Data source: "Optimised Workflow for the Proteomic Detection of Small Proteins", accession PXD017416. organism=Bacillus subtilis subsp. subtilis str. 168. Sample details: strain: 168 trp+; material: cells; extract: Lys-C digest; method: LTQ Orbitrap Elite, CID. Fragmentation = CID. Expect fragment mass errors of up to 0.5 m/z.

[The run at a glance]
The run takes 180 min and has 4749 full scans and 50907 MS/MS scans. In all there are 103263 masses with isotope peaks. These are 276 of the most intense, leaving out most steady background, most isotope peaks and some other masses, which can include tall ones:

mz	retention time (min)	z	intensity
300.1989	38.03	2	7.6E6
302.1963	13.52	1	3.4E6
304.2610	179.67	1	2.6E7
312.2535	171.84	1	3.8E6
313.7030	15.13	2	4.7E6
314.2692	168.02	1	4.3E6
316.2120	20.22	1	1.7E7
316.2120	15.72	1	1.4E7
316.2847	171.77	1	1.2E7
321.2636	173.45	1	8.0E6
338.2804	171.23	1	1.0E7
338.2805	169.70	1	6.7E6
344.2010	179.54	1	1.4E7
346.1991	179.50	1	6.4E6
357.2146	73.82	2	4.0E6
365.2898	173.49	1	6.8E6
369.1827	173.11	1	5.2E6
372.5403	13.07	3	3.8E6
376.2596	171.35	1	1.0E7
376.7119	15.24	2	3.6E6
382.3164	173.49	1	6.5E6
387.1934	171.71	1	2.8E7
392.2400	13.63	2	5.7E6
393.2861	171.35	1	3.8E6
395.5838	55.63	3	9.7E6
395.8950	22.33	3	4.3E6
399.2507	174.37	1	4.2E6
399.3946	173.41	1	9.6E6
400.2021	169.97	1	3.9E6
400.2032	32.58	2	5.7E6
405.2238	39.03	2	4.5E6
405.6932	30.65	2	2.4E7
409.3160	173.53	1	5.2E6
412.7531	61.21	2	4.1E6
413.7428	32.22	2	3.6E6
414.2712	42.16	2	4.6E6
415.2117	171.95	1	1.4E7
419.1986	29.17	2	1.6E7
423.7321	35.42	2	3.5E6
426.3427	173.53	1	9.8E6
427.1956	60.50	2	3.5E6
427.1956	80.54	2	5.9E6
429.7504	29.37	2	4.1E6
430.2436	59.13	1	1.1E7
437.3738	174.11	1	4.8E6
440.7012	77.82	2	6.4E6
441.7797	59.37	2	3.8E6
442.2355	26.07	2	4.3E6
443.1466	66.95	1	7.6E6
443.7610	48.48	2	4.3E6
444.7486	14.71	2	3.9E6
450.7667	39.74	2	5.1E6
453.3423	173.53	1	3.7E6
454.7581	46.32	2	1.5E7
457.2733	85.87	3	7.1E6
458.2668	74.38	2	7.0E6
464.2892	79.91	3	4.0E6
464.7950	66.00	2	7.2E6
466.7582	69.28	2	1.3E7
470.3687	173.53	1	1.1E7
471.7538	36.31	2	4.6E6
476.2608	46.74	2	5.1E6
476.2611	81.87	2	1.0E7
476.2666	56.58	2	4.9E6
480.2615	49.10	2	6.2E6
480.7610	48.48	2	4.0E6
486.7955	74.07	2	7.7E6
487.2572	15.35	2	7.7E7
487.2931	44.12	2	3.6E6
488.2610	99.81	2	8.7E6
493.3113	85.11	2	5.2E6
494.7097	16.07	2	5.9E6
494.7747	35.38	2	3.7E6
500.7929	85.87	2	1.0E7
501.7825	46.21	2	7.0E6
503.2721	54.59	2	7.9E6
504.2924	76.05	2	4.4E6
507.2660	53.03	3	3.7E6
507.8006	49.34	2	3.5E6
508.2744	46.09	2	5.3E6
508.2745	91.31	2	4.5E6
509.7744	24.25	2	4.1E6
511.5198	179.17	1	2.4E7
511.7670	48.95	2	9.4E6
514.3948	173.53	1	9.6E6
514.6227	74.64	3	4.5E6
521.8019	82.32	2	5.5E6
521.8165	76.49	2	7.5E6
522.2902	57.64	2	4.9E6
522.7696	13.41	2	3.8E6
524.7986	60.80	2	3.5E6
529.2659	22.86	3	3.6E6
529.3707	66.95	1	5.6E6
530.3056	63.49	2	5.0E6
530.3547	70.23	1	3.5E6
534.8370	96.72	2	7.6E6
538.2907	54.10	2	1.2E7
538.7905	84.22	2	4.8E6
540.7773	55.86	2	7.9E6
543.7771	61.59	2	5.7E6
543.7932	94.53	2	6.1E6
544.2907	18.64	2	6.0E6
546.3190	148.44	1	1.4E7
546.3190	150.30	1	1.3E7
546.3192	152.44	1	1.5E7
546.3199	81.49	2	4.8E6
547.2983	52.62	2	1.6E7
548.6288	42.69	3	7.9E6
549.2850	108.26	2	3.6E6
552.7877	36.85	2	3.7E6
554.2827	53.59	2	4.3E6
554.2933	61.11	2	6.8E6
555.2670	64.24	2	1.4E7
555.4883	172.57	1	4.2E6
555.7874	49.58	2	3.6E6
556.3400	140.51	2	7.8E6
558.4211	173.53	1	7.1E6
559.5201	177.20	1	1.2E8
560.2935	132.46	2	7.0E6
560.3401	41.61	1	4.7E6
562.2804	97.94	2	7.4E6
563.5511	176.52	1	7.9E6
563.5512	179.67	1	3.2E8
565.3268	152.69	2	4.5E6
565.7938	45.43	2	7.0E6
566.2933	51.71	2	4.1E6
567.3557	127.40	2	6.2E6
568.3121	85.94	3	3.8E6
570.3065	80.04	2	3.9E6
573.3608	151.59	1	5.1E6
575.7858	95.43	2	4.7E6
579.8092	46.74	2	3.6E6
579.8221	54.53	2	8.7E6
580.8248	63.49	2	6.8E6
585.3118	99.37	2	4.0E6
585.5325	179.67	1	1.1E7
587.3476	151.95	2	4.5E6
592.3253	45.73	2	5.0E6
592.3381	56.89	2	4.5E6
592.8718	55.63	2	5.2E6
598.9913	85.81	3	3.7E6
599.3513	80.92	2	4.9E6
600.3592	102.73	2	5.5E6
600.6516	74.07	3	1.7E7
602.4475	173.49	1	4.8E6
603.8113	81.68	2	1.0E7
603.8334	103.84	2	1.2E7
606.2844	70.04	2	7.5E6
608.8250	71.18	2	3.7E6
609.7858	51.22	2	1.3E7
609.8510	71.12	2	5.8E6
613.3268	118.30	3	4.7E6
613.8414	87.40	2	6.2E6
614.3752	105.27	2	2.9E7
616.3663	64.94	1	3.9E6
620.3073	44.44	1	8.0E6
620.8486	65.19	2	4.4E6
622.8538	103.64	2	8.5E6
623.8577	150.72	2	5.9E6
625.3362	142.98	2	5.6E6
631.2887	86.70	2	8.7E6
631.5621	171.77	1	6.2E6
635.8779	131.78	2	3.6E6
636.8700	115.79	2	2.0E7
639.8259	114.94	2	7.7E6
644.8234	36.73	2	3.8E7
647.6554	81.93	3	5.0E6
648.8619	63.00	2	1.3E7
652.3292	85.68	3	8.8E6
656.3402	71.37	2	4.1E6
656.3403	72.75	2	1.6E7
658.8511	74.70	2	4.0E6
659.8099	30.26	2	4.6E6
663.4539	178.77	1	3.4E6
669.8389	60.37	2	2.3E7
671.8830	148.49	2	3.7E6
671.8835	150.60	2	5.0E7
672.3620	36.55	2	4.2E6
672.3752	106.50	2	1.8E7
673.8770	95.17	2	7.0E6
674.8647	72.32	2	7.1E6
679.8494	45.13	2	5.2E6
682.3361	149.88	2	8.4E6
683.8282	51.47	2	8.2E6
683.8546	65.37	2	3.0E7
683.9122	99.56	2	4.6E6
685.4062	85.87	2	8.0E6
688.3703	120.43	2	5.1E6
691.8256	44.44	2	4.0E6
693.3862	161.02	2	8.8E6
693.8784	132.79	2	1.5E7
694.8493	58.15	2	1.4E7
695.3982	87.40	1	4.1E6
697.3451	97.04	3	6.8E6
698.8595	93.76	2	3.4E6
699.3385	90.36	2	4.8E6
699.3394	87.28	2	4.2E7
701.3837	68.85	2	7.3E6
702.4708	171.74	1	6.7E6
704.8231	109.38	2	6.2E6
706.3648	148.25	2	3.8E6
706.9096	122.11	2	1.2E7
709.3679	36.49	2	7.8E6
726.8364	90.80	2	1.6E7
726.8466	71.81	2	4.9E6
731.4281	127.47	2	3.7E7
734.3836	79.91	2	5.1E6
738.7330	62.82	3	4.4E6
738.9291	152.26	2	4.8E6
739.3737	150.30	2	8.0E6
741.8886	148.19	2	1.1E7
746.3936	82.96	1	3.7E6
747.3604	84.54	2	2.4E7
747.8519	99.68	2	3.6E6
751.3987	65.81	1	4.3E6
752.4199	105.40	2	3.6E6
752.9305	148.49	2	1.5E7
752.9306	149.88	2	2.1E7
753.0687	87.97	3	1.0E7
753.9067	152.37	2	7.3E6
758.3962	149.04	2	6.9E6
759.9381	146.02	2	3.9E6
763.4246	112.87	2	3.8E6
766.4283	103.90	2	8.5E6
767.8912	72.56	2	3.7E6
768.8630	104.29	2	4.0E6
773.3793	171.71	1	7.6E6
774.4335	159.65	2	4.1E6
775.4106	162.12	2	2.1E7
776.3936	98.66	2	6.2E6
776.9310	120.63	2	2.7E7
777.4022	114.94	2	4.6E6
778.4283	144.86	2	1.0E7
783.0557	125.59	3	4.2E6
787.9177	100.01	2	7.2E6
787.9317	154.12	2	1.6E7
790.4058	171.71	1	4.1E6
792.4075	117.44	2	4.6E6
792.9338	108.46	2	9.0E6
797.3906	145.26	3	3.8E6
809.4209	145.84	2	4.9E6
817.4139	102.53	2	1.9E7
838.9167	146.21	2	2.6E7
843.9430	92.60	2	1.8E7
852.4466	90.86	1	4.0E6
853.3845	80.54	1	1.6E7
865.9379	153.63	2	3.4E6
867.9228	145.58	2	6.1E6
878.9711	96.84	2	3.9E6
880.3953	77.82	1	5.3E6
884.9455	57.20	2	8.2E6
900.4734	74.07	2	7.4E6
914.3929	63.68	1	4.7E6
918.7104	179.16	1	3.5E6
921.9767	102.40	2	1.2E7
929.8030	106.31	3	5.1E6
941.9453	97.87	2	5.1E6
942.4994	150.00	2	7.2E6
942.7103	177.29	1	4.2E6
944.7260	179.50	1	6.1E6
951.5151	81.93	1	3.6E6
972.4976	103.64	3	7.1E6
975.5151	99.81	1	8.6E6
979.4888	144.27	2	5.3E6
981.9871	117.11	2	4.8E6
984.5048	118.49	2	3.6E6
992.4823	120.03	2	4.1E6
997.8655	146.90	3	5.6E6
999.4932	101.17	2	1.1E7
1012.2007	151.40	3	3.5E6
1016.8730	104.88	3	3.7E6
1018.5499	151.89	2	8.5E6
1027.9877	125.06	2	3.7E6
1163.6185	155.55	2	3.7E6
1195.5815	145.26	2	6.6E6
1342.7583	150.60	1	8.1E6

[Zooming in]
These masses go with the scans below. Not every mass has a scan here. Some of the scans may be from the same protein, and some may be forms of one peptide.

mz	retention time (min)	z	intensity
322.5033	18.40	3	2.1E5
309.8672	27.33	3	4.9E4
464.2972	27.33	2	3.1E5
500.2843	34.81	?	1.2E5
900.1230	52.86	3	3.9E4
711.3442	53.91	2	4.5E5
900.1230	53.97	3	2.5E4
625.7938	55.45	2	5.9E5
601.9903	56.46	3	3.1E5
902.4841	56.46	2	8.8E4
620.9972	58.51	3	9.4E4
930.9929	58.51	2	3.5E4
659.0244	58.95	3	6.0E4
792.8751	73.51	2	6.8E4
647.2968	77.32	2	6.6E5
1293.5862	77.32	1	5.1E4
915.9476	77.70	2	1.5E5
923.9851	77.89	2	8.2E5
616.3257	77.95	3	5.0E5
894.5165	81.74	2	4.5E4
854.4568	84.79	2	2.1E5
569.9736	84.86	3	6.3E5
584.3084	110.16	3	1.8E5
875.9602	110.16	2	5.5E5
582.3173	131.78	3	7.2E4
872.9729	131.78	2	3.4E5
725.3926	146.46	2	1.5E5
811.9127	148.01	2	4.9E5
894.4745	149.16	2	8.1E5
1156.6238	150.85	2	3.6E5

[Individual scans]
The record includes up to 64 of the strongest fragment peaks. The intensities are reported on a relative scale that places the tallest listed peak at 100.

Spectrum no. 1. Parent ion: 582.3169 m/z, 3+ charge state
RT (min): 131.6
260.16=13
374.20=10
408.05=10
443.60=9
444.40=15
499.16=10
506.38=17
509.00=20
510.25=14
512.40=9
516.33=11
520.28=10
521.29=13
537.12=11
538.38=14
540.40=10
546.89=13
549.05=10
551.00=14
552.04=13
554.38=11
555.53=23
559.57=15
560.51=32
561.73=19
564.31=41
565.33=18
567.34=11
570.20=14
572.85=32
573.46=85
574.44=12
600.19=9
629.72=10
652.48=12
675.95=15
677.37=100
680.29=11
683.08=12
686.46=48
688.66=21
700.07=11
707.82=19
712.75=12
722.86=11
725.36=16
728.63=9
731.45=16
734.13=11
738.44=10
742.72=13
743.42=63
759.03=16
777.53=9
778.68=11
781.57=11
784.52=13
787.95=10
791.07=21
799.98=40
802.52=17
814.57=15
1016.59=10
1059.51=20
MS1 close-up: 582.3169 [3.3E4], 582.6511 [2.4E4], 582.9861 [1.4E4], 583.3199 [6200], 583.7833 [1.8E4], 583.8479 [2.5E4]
Annotation:
- 260.16: y2
- 444.40: y4
- 573.46: y5
- 686.46: y6
- 814.57: y7
- 408.05: y7^2
- 564.31: y10^2
- 677.37: y12^2
- 759.03: y13^2
- 731.45: b6
- 802.52: b7
- 1059.51: b9
- 743.42: b13^2
- 799.98: b14^2
- 374.20: b3-H2O
- 574.44: y5 13C
Peptide: EVYPELAEQLELAIK
Certainty: high
Protein: Transketolase (tkt, P45694)

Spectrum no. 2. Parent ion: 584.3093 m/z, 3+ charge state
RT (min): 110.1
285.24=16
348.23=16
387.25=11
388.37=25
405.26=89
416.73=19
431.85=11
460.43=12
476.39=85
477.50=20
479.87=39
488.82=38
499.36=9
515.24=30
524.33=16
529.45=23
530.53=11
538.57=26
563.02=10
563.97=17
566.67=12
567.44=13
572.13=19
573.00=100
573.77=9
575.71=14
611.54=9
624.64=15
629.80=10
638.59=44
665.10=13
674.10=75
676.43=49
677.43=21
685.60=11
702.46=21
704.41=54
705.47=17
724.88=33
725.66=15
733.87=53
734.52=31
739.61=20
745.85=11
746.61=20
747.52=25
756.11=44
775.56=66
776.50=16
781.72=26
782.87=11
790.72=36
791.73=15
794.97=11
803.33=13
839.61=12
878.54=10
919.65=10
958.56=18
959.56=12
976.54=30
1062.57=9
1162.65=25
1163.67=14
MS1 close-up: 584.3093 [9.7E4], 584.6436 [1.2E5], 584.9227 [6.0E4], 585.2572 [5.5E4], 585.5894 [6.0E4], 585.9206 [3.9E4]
Annotation:
- 348.23: y3
- 405.26: y4
- 476.39: y5
- 704.41: y7
- 431.85: y9^2
- 919.65: y10
- 460.43: y10^2
- 538.57: y12^2
- 685.60: y14^2
- 733.87: y15^2
- 790.72: y16^2
- 285.24: b2
- 676.43: b5
- 775.56: b6
- 524.33: b10^2
- 1162.65: b11
- 638.59: b12^2
- 674.10: b13^2
- 702.46: b14^2
- 745.85: b15^2
- 387.25: y4-H2O
- 573.00: b11-H2O^2
- 665.10: b13-H2O^2
- 747.52: a6
- 388.37: y8^2 or b6^2
- 479.87: b9-H2O^2 or y11-H2O^2
- 488.82: y11^2 or b9^2
- 529.45: b4 or y12-H2O^2
- 958.56: b9-H2O or y11-H2O
- 976.54: y11 or b9
- 477.50: y5 13C
- 677.43: b5 13C
- 705.47: y7 13C
- 776.50: b6 13C
- 1163.67: b11 13C
Peptide: (carb)-KIPFFVGGSADLAGSNK
Certainty: low
Alternatives: K(carb)IPFFVGGSADLAGSNK - very low
Protein: Transketolase (tkt, P45694)

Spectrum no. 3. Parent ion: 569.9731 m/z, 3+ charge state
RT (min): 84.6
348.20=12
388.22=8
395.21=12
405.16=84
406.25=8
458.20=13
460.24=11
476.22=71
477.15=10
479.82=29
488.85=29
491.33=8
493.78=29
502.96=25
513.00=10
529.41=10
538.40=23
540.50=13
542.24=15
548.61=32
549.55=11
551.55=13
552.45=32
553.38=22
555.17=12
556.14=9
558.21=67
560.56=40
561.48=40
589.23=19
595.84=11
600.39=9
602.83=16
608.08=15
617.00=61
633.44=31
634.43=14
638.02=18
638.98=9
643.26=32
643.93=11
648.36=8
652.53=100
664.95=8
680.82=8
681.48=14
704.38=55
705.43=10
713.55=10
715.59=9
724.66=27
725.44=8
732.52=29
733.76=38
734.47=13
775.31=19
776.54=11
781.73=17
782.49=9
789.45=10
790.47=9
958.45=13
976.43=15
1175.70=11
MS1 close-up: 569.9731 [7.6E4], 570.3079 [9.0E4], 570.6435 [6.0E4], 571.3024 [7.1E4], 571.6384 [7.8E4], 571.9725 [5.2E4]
Annotation:
- 348.20: y3
- 405.16: y4
- 476.22: y5
- 589.23: y6
- 704.38: y7
- 775.31: y8
- 460.24: y10^2
- 976.43: y11
- 488.85: y11^2
- 538.40: y12^2
- 733.76: y15^2
- 633.44: b5
- 732.52: b6
- 789.45: b7
- 395.21: b7^2
- 502.96: b10^2
- 560.56: b11^2
- 617.00: b12^2
- 652.53: b13^2
- 680.82: b14^2
- 388.22: y8^2 or y4-NH3
- 406.25: y4 13C
- 477.15: y5 13C
- 634.43: b5 13C
- 705.43: y7 13C
Peptide: KIPFFVGGSADLAGSNK
Certainty: high
Protein: Transketolase (tkt, P45694)

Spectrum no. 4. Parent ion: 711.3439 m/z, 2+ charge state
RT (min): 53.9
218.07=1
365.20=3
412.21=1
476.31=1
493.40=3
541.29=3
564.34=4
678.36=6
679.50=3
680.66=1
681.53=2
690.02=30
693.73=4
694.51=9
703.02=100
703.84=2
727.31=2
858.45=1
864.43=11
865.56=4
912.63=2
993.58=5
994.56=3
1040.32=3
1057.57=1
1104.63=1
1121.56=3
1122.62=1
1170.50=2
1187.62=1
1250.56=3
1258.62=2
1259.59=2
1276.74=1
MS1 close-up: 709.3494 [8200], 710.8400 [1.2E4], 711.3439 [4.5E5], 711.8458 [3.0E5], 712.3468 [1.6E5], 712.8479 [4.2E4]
Annotation:
- 365.20: y3
- 493.40: y4
- 564.34: y5
- 678.36: y6
- 864.43: y7
- 993.58: y8
- 1121.56: y9
- 1250.56: y10
- 858.45: b6
- 1057.57: b8
- 412.21: b3-NH3
- 541.29: b4-NH3
- 727.31: b5-NH3
- 1040.32: b8-NH3
- 1258.62: b10-NH3
- 679.50: y6 13C
- 865.56: y7 13C
- 994.56: y8 13C
- 1122.62: y9 13C
- 1259.59: b10-NH3 13C
Peptide: (carb)-KEQEWNAQFAK
Certainty: fairly high
Protein: Transketolase (tkt, P45694)

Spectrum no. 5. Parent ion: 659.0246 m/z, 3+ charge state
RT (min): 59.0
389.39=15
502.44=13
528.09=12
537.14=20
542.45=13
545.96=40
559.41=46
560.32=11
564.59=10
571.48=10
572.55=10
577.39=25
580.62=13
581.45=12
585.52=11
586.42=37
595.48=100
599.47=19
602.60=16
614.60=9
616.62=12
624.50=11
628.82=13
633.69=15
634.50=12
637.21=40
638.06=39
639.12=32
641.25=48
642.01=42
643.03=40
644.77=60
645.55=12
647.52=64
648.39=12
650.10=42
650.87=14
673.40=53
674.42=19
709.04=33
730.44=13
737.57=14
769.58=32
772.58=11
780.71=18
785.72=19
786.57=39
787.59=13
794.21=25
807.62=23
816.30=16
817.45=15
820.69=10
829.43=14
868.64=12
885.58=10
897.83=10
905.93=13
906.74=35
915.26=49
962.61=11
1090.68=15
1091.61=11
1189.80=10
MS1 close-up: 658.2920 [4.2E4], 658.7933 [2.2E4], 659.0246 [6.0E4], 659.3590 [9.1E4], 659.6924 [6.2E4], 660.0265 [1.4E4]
Annotation:
- 389.39: y3
- 502.44: y4
- 559.41: y5
- 673.40: y6
- 786.57: y7
- 885.58: y8
- 780.71: y15^2
- 816.30: y16^2
- 730.44: b8
- 1090.68: b12
- 545.96: b12^2
- 1189.80: b13
- 595.48: b13^2
- 709.04: b15^2
- 794.21: b17^2
- 829.43: b18^2
- 915.26: b19^2
- 542.45: y5-NH3
- 868.64: y8-NH3
- 820.69: b18-H2O^2
- 560.32: y5 13C
- 674.42: y6 13C
- 787.59: y7 13C
- 1091.61: b12 13C
Peptide: GSSLASRASSGEVLNGLAK(carb)K
Certainty: fairly high
Protein: Transketolase (tkt, P45694)

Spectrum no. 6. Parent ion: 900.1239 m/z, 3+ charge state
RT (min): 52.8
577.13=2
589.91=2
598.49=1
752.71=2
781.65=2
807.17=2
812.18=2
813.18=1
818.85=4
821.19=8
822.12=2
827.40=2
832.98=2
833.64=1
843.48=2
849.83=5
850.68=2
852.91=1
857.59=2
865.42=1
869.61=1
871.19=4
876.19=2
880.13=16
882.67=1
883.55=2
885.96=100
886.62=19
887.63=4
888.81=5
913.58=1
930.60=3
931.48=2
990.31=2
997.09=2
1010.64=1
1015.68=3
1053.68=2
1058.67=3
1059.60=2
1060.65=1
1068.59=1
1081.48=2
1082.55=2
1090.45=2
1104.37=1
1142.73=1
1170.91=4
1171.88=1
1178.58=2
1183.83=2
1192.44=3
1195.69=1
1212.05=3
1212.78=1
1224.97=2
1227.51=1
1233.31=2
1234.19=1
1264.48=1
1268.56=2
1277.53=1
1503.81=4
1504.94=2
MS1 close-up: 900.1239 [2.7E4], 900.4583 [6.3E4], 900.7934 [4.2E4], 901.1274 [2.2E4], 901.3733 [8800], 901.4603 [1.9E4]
Annotation:
- 930.60: y8
- 1058.67: y10
- 1192.44: y24^2
- 832.98: y25^3
- 1503.81: b16
- 821.19: b17^2
- 1233.31: b25^2
- 857.59: b9-H2O
- 876.19: b19-H2O^2
- 931.48: y8 13C
- 1059.60: y10 13C
- 1504.94: b16 13C
Peptide: TTIGFGSPNRAGTSGVHGAPLGK(carb)EESK
Certainty: very low
Protein: Transketolase (tkt, P45694), if the peptide is right

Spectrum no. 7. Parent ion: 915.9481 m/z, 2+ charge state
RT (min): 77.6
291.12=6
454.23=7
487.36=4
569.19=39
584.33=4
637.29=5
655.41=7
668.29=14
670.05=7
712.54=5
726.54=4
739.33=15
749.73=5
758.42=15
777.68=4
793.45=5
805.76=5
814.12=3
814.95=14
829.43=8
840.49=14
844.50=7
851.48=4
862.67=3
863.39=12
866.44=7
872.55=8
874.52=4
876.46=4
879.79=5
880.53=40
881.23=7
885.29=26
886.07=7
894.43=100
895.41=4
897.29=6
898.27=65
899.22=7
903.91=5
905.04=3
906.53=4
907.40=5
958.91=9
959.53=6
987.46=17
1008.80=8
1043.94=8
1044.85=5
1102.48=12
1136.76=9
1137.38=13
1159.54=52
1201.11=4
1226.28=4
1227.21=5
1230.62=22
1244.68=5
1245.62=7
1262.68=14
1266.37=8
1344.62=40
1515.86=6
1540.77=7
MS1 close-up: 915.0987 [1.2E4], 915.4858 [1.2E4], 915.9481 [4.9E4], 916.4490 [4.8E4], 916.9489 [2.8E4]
Annotation: none made
Peptide: no confident match

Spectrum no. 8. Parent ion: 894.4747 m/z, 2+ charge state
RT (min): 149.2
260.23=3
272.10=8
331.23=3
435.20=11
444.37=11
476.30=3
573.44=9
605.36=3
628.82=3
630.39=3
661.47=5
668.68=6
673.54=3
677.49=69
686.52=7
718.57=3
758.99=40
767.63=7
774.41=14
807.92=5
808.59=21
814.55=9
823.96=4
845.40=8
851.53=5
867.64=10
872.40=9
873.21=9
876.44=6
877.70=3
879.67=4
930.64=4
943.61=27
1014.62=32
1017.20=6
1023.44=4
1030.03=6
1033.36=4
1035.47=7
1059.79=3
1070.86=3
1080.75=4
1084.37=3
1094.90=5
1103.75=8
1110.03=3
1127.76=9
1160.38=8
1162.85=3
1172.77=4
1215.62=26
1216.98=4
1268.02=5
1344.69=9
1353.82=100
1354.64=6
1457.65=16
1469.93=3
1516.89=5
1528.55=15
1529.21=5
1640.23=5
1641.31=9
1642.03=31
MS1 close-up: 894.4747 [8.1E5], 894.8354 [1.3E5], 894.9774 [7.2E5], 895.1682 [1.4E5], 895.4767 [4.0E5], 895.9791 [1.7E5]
Relative to scan 1, this peptide measures about 43.01 Da heavier. Recurring here: that scan's y2, y4, y5, y6, y7, y12^2 and y13^2. Shifted by that mass: that scan's b6 to 774.41, b7 to 845.40.
Annotation:
- 260.23: y2
- 331.23: y3
- 444.37: y4
- 573.44: y5
- 686.52: y6
- 814.55: y7
- 943.61: y8
- 1014.62: y9
- 1127.76: y10
- 628.82: y11^2
- 1353.82: y12
- 677.49: y12^2
- 1516.89: y13
- 758.99: y13^2
- 808.59: y14^2
- 272.10: b2
- 435.20: b3
- 661.47: b5
- 774.41: b6
- 845.40: b7
- 1215.62: b10
- 1344.69: b11
- 1457.65: b12
- 1642.03: b14
- 1354.64: y12 13C
Peptide: (carb)-EVYPELAEQLELAIK
Certainty: fairly high
Protein: Transketolase (tkt, P45694)

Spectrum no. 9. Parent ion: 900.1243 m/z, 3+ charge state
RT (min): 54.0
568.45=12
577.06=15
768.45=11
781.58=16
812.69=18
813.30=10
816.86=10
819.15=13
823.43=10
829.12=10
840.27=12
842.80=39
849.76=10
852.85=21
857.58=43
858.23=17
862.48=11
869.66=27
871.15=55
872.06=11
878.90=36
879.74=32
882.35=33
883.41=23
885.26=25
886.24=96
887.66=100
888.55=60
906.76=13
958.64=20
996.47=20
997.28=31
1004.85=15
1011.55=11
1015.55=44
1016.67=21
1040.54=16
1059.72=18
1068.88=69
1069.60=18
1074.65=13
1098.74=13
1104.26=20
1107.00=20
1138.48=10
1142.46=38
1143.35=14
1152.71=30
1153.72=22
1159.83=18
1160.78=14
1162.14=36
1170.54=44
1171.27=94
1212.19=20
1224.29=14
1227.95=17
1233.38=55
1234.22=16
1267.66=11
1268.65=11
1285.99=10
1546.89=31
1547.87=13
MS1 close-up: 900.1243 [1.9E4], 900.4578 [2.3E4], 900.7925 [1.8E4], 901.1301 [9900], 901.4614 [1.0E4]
Annotation:
- 887.66: y8
- 958.64: y9
- 1015.55: y10
- 1152.71: y11
- 577.06: y11^2
- 813.30: y17^2
- 996.47: y20^2
- 1068.88: y22^2
- 1142.46: y23^2
- 1170.54: y24^2
- 1074.65: b10
- 1546.89: b16
- 842.80: b17^2
- 871.15: b18^2
- 906.76: b19^2
- 1011.55: b21^2
- 1104.26: b23^2
- 1233.38: b25^2
- 869.66: y8-H2O
- 1159.83: b24-H2O^2
- 1224.29: b25-H2O^2
- 888.55: y8 13C
- 1016.67: y10 13C
- 1153.72: y11 13C
- 1547.87: b16 13C
Peptide: (carb)-TTIGFGSPNRAGTSGVHGAPLGKEESK
Certainty: very low
Protein: Transketolase (tkt, P45694), if the peptide is right

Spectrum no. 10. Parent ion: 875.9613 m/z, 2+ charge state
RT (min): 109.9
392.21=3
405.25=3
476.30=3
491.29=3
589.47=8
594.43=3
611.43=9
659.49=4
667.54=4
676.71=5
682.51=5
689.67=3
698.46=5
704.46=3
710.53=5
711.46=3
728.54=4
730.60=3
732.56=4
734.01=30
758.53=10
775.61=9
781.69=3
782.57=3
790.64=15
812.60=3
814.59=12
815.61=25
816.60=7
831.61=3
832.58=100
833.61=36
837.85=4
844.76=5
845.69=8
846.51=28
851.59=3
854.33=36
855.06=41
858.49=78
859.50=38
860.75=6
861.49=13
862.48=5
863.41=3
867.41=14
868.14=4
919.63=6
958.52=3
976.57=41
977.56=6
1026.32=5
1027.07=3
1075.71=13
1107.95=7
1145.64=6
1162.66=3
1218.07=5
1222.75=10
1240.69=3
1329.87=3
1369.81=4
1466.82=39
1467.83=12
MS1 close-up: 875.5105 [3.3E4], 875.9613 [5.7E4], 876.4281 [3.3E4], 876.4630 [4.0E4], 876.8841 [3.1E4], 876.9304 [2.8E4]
Against scan 3, the neutral mass is about 43.01 Da heavier. Recurring here: scan 3's y4, y5, y6, y7, y11 and y15^2. Shifted by that mass: that scan's b7 to 832.58.
Annotation:
- 405.25: y4
- 476.30: y5
- 589.47: y6
- 704.46: y7
- 919.63: y10
- 976.57: y11
- 1075.71: y12
- 1222.75: y13
- 1369.81: y14
- 1466.82: y15
- 734.01: y15^2
- 790.64: y16^2
- 832.58: b7
- 1162.66: b11
- 659.49: b5-NH3
- 814.59: b7-H2O
- 815.61: b7-NH3
- 1145.64: b11-NH3
- 1329.87: b13-NH3
- 758.53: b6-NH3 or y8-NH3
- 775.61: b6 or y8
- 867.41: precursor-H2O^2
- 816.60: b7-NH3 13C
- 833.61: b7 13C
- 977.56: y11 13C
- 1467.83: y15 13C
Peptide: (carb)-KIPFFVGGSADLAGSNK
Certainty: fairly high
Alternatives: K(carb)IPFFVGGSADLAGSNK - very low
Protein: Transketolase (tkt, P45694)

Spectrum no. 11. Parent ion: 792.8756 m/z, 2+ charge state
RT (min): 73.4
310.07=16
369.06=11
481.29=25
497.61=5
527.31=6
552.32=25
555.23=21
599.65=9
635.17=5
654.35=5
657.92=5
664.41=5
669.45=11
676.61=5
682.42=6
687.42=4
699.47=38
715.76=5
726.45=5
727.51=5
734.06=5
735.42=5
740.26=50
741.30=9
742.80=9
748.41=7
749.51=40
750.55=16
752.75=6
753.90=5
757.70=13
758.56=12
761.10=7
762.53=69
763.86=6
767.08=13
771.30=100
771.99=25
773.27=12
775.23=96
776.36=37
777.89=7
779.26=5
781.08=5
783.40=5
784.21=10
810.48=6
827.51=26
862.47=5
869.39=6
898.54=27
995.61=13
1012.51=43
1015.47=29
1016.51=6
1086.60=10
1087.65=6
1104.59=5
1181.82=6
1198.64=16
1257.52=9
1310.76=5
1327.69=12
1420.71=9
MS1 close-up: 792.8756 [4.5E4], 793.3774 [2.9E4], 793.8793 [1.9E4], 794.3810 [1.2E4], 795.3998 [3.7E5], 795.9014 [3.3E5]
Annotation:
- 310.07: y2
- 481.29: y3
- 552.32: y4
- 699.47: y5
- 827.51: y6
- 898.54: y7
- 1012.51: y8
- 1198.64: y9
- 1327.69: y10
- 664.41: y10^2
- 687.42: b5
- 1104.59: b9
- 682.42: y5-NH3
- 810.48: y6-NH3
- 995.61: y8-NH3
- 1310.76: y10-NH3
- 369.06: b3-H2O
- 555.23: b4-H2O
- 669.45: b5-H2O
- 740.26: b6-H2O
- 869.39: b7-NH3
- 1015.47: b8-H2O
- 1086.60: b9-H2O
- 1257.52: b10-H2O
- 1420.71: b11-H2O
- 784.21: precursor-H2O^2
- 1087.65: b9-H2O 13C
Peptide: EQEWNAQFAK(carb)YK
Certainty: fairly high
Protein: Transketolase (tkt, P45694)

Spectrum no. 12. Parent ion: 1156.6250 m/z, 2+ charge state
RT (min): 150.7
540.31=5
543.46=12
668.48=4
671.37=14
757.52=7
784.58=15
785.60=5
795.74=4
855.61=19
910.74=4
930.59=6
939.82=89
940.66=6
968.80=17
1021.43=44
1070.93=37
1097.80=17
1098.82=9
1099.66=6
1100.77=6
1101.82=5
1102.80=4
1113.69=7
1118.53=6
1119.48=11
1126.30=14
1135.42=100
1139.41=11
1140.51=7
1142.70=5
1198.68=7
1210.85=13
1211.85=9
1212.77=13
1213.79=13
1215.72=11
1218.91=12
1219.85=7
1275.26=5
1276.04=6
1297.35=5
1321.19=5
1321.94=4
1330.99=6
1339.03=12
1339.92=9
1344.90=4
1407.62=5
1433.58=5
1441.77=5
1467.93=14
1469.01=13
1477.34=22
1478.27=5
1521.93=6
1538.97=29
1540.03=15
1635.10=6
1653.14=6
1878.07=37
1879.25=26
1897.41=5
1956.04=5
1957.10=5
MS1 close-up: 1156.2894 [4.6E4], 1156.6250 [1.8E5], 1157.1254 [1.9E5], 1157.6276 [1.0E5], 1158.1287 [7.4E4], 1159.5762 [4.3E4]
Relative to scan 8, the neutral mass is about 524.30 Da heavier. The peaks in common include scan 8's b10 and b11. Moved by the same mass: that scan's y2 to 784.58 (y7 here), y3 to 855.61 (y8 here), y4 to 968.80 (y9 here), y5 to 1097.80 (y10 here), y6 to 1210.85 (y11 here).
Annotation:
- 543.46: y5
- 671.37: y6
- 784.58: y7
- 855.61: y8
- 968.80: y9
- 1097.80: y10
- 1210.85: y11
- 1339.03: y12
- 1467.93: y13
- 1538.97: y14
- 1878.07: y17
- 939.82: y17^2
- 1021.43: y18^2
- 1070.93: y19^2
- 1215.72: b10
- 1344.90: b11
- 1956.04: b17
- 1521.93: y14-NH3
- 1635.10: y15-NH3
- 930.59: y17-H2O^2
- 1198.68: b10-NH3
- 785.60: y7 13C
- 1098.82: y10 13C
- 1211.85: y11 13C
- 1339.92: y12 13C
- 1469.01: y13 13C
- 1540.03: y14 13C
- 1879.25: y17 13C
- 1957.10: b17 13C
Peptide: (carb)-EVYPELAEQLELAIKGELPK
Certainty: fairly high
Protein: Transketolase (tkt, P45694)

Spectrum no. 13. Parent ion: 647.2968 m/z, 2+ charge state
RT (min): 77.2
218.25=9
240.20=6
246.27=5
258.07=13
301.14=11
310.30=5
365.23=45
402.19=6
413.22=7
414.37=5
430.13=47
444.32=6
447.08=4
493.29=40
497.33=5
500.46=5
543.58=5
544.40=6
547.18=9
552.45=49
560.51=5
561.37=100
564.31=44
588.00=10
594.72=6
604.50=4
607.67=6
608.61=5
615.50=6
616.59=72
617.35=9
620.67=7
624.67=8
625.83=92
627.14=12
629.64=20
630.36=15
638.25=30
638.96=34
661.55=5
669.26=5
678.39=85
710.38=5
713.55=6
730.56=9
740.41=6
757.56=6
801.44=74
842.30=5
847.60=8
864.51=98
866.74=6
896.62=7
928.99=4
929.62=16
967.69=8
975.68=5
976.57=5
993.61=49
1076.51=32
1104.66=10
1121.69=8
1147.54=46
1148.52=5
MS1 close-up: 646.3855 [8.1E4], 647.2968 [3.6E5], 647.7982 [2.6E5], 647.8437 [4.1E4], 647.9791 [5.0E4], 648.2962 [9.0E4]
Relative to scan 4, the neutral mass is about 128.09 Da lighter. Shared peaks include that scan's y3, y4, y5, y6, y7, y8 and y9. Moved by the same mass: scan 4's b8 to 929.62 (b7 here).
Annotation:
- 218.25: y2
- 365.23: y3
- 493.29: y4
- 564.31: y5
- 678.39: y6
- 864.51: y7
- 993.61: y8
- 497.33: y8^2
- 1121.69: y9
- 561.37: y9^2
- 301.14: b2
- 430.13: b3
- 801.44: b6
- 929.62: b7
- 1076.51: b8
- 1147.54: b9
- 976.57: y8-NH3
- 1104.66: y9-NH3
- 413.22: b3-NH3
- 402.19: a3
- 638.25: precursor-H2O^2
- 1148.52: b9 13C
Peptide: (carb)-EQEWNAQFAK
Certainty: fairly high
Protein: Transketolase (tkt, P45694)

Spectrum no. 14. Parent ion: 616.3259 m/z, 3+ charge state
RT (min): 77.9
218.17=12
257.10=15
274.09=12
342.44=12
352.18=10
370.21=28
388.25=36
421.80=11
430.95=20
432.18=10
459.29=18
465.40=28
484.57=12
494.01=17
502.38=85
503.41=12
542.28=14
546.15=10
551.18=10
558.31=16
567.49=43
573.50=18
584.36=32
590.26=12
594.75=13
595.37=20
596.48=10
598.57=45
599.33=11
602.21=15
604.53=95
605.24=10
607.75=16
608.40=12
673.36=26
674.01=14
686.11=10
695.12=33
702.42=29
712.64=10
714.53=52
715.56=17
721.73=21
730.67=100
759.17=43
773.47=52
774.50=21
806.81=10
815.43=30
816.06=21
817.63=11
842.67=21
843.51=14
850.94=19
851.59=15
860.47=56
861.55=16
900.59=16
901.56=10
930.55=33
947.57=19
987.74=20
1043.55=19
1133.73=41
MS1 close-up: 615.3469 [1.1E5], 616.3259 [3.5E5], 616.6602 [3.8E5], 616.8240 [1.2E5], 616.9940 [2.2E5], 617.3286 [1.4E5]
Annotation:
- 218.17: y2
- 502.38: y5
- 714.53: y7
- 843.51: y8
- 900.59: y9
- 987.74: y10
- 573.50: y12^2
- 695.12: y14^2
- 459.29: b5
- 702.42: b7
- 773.47: b8
- 860.47: b9
- 430.95: b9^2
- 947.57: b10
- 1133.73: b12
- 567.49: b12^2
- 673.36: b14^2
- 759.17: b16^2
- 815.43: b17^2
- 850.94: b18^2
- 421.80: b9-H2O^2
- 465.40: b10-H2O^2
- 558.31: b12-H2O^2
- 370.21: b4-H2O or y4-H2O
- 388.25: b4 or y4
- 730.67: y15^2 or b15^2
- 503.41: y5 13C
- 715.56: y7 13C
- 774.50: b8 13C
- 861.55: b9 13C
- 901.56: y9 13C
Peptide: (carb)-GSSLASRASSGEVLNGLAK
Certainty: fairly high
Protein: Transketolase (tkt, P45694)

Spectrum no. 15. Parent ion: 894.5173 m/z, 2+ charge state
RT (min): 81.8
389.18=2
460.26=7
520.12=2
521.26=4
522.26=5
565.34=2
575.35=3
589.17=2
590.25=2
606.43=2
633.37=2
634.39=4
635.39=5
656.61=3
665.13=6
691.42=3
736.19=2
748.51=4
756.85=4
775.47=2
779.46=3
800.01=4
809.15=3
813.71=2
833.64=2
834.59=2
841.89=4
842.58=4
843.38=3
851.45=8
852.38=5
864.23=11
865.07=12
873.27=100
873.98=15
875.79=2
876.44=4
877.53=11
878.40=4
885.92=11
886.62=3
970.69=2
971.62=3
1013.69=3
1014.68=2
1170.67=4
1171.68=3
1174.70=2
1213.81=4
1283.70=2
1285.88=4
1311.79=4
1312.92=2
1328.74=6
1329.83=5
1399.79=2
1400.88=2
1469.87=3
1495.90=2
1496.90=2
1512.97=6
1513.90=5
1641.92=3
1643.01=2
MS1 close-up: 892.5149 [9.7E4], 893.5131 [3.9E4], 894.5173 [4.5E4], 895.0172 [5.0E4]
Annotation:
- 389.18: y3
- 460.26: y4
- 575.35: y5
- 775.47: y7
- 809.15: y15^2
- 1013.69: b9
- 1213.81: b11
- 1328.74: b12
- 1399.79: b13
- 1641.92: b15
- 971.62: y9-H2O
- 1311.79: b12-NH3
- 1495.90: b14-NH3
- 1014.68: b9 13C
- 1312.92: b12-NH3 13C
- 1329.83: b12 13C
- 1400.88: b13 13C
- 1496.90: b14-NH3 13C
- 1643.01: b15 13C
Peptide: K(carb)SVATIRTLSIDAIEK
Certainty: very low
Alternatives: (carb)-KSVATIRTLSIDAIEK - very low
Protein: Transketolase (tkt, P45694), if the peptide is right

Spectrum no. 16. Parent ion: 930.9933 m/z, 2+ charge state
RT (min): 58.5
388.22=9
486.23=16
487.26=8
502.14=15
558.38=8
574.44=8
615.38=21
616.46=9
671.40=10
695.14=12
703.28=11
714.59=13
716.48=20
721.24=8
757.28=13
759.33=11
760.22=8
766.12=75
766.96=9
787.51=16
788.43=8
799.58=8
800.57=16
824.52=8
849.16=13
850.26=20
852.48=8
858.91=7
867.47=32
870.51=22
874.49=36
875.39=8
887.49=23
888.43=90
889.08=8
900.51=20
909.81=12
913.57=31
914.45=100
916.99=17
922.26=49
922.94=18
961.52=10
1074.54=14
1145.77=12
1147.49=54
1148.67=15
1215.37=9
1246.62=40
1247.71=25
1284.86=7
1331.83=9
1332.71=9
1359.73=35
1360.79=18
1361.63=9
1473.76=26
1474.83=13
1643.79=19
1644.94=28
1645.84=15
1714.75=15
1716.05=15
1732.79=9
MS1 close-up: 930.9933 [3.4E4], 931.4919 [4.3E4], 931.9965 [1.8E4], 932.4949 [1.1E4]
Annotation: none made
Peptide: unassigned

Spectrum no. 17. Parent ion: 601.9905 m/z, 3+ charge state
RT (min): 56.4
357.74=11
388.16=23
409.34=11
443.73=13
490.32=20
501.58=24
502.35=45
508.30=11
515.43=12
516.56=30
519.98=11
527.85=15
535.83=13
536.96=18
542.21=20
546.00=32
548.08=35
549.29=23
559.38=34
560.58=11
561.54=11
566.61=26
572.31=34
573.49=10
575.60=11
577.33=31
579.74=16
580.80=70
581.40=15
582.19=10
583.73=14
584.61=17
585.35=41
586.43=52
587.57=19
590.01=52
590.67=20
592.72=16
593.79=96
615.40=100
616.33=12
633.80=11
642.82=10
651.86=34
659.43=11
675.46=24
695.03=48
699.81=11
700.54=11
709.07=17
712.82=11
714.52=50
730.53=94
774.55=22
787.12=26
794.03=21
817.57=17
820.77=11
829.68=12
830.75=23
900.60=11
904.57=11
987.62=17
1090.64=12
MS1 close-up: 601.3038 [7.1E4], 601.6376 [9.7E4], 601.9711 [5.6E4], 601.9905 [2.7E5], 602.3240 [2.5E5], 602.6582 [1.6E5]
Compared with scan 14, the neutral mass is about 43.01 Da lighter. Shared peaks include scan 14's y5, y7, y9, y10 and y14^2. Moved by the same mass, divided by the ion's charge: that scan's b7 to 659.43, b9^2 to 409.34, b10 to 904.57, b12 to 1090.64, b12^2 to 546.00.
Annotation:
- 502.35: y5
- 615.40: y6
- 714.52: y7
- 900.60: y9
- 987.62: y10
- 695.03: y14^2
- 730.53: y15^2
- 787.12: y16^2
- 830.75: y17^2
- 659.43: b7
- 409.34: b9^2
- 904.57: b10
- 1090.64: b12
- 546.00: b12^2
- 709.07: b15^2
- 794.03: b17^2
- 829.68: b18^2
- 536.96: b12-H2O^2
- 586.43: b13-H2O^2
- 651.86: b14^2 or y13^2
- 616.33: y6 13C
Peptide: GSSLASRASSGEVLNGLAK
Certainty: high
Protein: Transketolase (tkt, P45694)

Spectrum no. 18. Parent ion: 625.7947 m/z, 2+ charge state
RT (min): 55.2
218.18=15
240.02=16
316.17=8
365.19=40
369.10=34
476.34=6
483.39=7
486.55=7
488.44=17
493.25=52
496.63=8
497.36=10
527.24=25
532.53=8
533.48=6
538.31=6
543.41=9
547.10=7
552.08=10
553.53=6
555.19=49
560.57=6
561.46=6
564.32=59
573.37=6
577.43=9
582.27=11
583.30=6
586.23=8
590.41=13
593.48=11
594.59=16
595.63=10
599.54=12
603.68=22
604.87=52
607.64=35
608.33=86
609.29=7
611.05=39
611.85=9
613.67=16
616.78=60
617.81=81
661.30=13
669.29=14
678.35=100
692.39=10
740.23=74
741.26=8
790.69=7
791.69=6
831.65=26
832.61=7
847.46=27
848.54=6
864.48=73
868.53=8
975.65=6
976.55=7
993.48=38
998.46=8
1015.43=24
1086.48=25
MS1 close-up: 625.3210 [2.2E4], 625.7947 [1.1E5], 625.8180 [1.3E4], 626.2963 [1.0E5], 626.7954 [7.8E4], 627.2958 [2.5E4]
Relative to scan 13, this peptide measures about 43.00 Da lighter. The peaks in common include scan 13's y3, y4, y5, y6, y7, y8, y8^2 and y9^2.
Annotation:
- 218.18: y2
- 365.19: y3
- 493.25: y4
- 564.32: y5
- 678.35: y6
- 864.48: y7
- 993.48: y8
- 497.36: y8^2
- 561.46: y9^2
- 573.37: b4
- 476.34: y4-NH3
- 661.30: y6-NH3
- 847.46: y7-NH3
- 976.55: y8-NH3
- 240.02: b2-H2O
- 369.10: b3-H2O
- 555.19: b4-H2O
- 669.29: b5-H2O
- 1015.43: b8-H2O
- 1086.48: b9-H2O
- 616.78: precursor-H2O^2
- 848.54: y7-NH3 13C
Peptide: EQEWNAQFAK
Certainty: high
Protein: Transketolase (tkt, P45694)

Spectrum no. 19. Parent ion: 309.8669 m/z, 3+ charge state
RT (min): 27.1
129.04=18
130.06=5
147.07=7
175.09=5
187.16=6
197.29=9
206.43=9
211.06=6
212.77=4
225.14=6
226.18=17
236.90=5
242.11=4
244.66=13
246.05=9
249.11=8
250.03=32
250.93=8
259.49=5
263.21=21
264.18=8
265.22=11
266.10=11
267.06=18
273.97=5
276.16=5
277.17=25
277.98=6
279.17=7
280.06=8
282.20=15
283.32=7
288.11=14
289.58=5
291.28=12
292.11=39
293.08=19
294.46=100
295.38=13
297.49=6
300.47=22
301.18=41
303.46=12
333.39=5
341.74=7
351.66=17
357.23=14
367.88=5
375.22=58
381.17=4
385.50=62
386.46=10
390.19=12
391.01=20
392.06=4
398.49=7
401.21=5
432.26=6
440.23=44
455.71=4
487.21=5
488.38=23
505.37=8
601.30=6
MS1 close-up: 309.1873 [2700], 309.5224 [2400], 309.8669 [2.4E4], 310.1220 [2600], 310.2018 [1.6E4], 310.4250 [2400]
Annotation:
- 147.07: y1
- 246.05: y2
- 375.22: y3
- 488.38: y4
- 244.66: y4^2
- 601.30: y5
- 301.18: y5^2
- 351.66: y6^2
- 226.18: b2
- 440.23: b4
- 277.17: b5^2
- 341.74: b6^2
- 129.04: y1-H2O
- 357.23: y3-H2O
Peptide: KPTLIEVK
Certainty: high
Protein: Transketolase (tkt, P45694)

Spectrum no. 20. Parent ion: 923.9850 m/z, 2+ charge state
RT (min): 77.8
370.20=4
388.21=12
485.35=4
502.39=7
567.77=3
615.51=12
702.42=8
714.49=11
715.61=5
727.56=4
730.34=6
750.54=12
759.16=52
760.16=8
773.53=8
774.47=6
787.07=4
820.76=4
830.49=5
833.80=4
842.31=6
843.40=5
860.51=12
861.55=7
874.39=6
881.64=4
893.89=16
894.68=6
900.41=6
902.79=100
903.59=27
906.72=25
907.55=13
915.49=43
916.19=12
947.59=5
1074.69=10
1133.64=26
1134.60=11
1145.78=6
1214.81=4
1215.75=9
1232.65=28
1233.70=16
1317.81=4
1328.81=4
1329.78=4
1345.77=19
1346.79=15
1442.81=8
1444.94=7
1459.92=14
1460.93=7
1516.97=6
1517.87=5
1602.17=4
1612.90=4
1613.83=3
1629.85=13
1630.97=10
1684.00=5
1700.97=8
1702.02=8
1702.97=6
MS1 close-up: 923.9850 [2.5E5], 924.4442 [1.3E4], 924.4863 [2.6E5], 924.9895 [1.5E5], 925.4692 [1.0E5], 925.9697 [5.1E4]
The same neutral mass as scan 14, at another charge and at about the same time. Shared peaks include scan 14's b7, b8, b9, b10, b12, b16^2, y5 and y7.
Annotation:
- 502.39: y5
- 615.51: y6
- 714.49: y7
- 1074.69: y11
- 1145.78: y12
- 1459.92: y15
- 787.07: y16^2
- 830.49: y17^2
- 702.42: b7
- 773.53: b8
- 860.51: b9
- 947.59: b10
- 1133.64: b12
- 1232.65: b13
- 1345.77: b14
- 1516.97: b16
- 759.16: b16^2
- 1629.85: b17
- 1700.97: b18
- 370.20: b4-H2O
- 1328.81: b14-NH3
- 1612.90: b17-NH3
- 1684.00: b18-NH3
- 1317.81: a14
- 388.21: b4 or y4
- 715.61: y7 13C
- 861.55: b9 13C
- 1134.60: b12 13C
- 1233.70: b13 13C
- 1329.78: b14-NH3 13C
- 1346.79: b14 13C
- 1460.93: y15 13C
- 1517.87: b16 13C
- 1613.83: b17-NH3 13C
- 1630.97: b17 13C
- 1702.02: b18 13C
Peptide: (carb)-GSSLASRASSGEVLNGLAK
Certainty: fairly high
Protein: Transketolase (tkt, P45694)

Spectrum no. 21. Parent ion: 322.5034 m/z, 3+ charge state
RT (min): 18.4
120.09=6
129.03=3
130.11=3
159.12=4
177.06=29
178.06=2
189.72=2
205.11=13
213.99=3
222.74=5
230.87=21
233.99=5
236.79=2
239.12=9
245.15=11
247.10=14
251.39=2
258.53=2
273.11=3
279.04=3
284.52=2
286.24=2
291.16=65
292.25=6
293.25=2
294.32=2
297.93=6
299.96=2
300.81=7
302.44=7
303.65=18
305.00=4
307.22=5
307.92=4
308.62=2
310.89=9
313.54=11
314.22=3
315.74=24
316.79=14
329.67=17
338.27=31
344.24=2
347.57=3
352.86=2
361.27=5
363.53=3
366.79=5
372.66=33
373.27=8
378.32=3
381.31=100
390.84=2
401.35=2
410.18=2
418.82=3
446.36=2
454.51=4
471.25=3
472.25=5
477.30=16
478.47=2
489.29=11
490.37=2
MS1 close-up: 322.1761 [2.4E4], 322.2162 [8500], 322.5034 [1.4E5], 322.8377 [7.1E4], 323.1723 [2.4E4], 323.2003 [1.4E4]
Annotation:
- 291.16: y3
- 477.30: y4
- 239.12: y4^2
- 381.31: y6^2
- 205.11: b2
- 361.27: b3
- 489.29: b4
- 245.15: b4^2
- 338.27: b5^2
- 177.06: a2
- 303.65: y5^2 or y7^3
- 120.09: imm F
- 159.12: imm W
- 478.47: y4 13C
- 490.37: b4 13C
Peptide: GFRQWGSK
Certainty: high
Protein: Transketolase (tkt, P45694)

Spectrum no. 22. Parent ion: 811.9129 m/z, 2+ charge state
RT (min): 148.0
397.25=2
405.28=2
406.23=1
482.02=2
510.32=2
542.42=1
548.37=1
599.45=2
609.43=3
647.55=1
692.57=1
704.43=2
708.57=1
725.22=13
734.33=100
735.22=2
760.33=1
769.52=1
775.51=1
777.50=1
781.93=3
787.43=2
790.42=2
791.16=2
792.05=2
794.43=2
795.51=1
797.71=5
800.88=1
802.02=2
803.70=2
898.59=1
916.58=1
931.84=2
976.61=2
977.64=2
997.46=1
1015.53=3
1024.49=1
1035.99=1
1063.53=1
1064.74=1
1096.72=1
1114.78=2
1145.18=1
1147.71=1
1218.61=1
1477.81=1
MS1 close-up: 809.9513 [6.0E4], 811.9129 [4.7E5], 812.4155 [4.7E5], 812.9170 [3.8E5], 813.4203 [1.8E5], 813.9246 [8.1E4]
Annotation:
- 405.28: y4
- 976.61: y11
- 734.33: y15^2
- 725.22: y15-H2O^2
- 977.64: y11 13C
Peptide: (carb)-IPFFVGGSADLAGSNK
Certainty: low
Protein: Transketolase (tkt, P45694), if the peptide is right

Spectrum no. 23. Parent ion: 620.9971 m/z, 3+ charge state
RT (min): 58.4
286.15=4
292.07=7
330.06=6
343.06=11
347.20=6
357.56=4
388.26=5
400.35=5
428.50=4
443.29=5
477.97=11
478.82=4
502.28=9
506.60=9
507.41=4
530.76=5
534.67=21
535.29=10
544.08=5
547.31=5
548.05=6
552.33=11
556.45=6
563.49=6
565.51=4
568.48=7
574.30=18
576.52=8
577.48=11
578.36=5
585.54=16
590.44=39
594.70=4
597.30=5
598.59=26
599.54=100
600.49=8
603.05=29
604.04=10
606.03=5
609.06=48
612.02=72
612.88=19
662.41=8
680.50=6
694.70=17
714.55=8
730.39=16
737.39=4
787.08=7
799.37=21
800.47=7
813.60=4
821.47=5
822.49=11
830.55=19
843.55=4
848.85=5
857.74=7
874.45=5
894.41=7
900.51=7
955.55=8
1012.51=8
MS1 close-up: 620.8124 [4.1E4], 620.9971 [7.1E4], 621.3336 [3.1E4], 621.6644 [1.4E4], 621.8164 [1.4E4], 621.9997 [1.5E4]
Against scan 17, this peptide measures about 57.02 Da heavier. Shared peaks include scan 17's y5, y7, y9, y14^2, y15^2, y16^2 and y17^2. Shifted by that mass, divided by the ion's charge: that scan's b12^2 to 574.30, b15^2 to 737.39, b17^2 to 822.49.
Annotation:
- 388.26: y4
- 502.28: y5
- 714.55: y7
- 843.55: y8
- 900.51: y9
- 694.70: y14^2
- 730.39: y15^2
- 787.08: y16^2
- 830.55: y17^2
- 874.45: b9
- 574.30: b12^2
- 680.50: b14^2
- 737.39: b15^2
- 822.49: b17^2
Peptide: (cam)-GSSLASRASSGEVLNGLAK
Certainty: medium
Protein: Transketolase (tkt, P45694), if the peptide is right

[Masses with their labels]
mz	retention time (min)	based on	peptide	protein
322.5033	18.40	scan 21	GFRQWGSK	tkt
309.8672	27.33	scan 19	KPTLIEVK	tkt
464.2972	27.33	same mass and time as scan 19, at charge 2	KPTLIEVK	tkt
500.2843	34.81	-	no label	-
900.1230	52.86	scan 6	TTIGFGSPNRAGTSGVHGAPLGK(carb)EESK (only a guess)	tkt, if the peptide is right
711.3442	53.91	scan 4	(carb)-KEQEWNAQFAK	tkt
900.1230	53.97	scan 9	(carb)-TTIGFGSPNRAGTSGVHGAPLGKEESK (only a guess)	tkt, if the peptide is right
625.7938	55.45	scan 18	EQEWNAQFAK	tkt
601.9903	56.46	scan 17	GSSLASRASSGEVLNGLAK	tkt
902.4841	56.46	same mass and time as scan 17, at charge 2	GSSLASRASSGEVLNGLAK	tkt
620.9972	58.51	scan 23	(cam)-GSSLASRASSGEVLNGLAK (uncertain)	tkt, if the peptide is right
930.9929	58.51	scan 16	no label	-
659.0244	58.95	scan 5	GSSLASRASSGEVLNGLAK(carb)K	tkt
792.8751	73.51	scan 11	EQEWNAQFAK(carb)YK	tkt
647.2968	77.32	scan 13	(carb)-EQEWNAQFAK	tkt
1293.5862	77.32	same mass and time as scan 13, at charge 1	(carb)-EQEWNAQFAK	tkt
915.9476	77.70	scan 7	no label	-
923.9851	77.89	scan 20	(carb)-GSSLASRASSGEVLNGLAK	tkt
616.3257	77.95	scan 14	(carb)-GSSLASRASSGEVLNGLAK	tkt
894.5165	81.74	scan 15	K(carb)SVATIRTLSIDAIEK (only a guess)	tkt, if the peptide is right
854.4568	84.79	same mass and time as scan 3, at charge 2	KIPFFVGGSADLAGSNK	tkt
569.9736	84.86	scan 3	KIPFFVGGSADLAGSNK	tkt
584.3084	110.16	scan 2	(carb)-KIPFFVGGSADLAGSNK (site uncertain)	tkt
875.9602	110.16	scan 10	(carb)-KIPFFVGGSADLAGSNK (site uncertain)	tkt
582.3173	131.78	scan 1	EVYPELAEQLELAIK	tkt
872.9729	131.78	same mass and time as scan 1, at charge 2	EVYPELAEQLELAIK	tkt
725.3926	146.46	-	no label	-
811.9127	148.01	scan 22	(carb)-IPFFVGGSADLAGSNK (only a guess)	tkt, if the peptide is right
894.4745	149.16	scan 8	(carb)-EVYPELAEQLELAIK	tkt
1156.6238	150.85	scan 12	(carb)-EVYPELAEQLELAIKGELPK	tkt

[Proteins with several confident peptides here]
- Scans 1, 2, 3, 4, 5, 8, 10, 11, 12, 13, 14, 17, 18, 19, 20 and 21: 10 peptides of Transketolase (tkt, P45694). These scans cover residues 90-97, 238-245, 307-339 and 351-386 of its 667 residues. Scans 6, 9, 15, 22 and 23 may belong here too.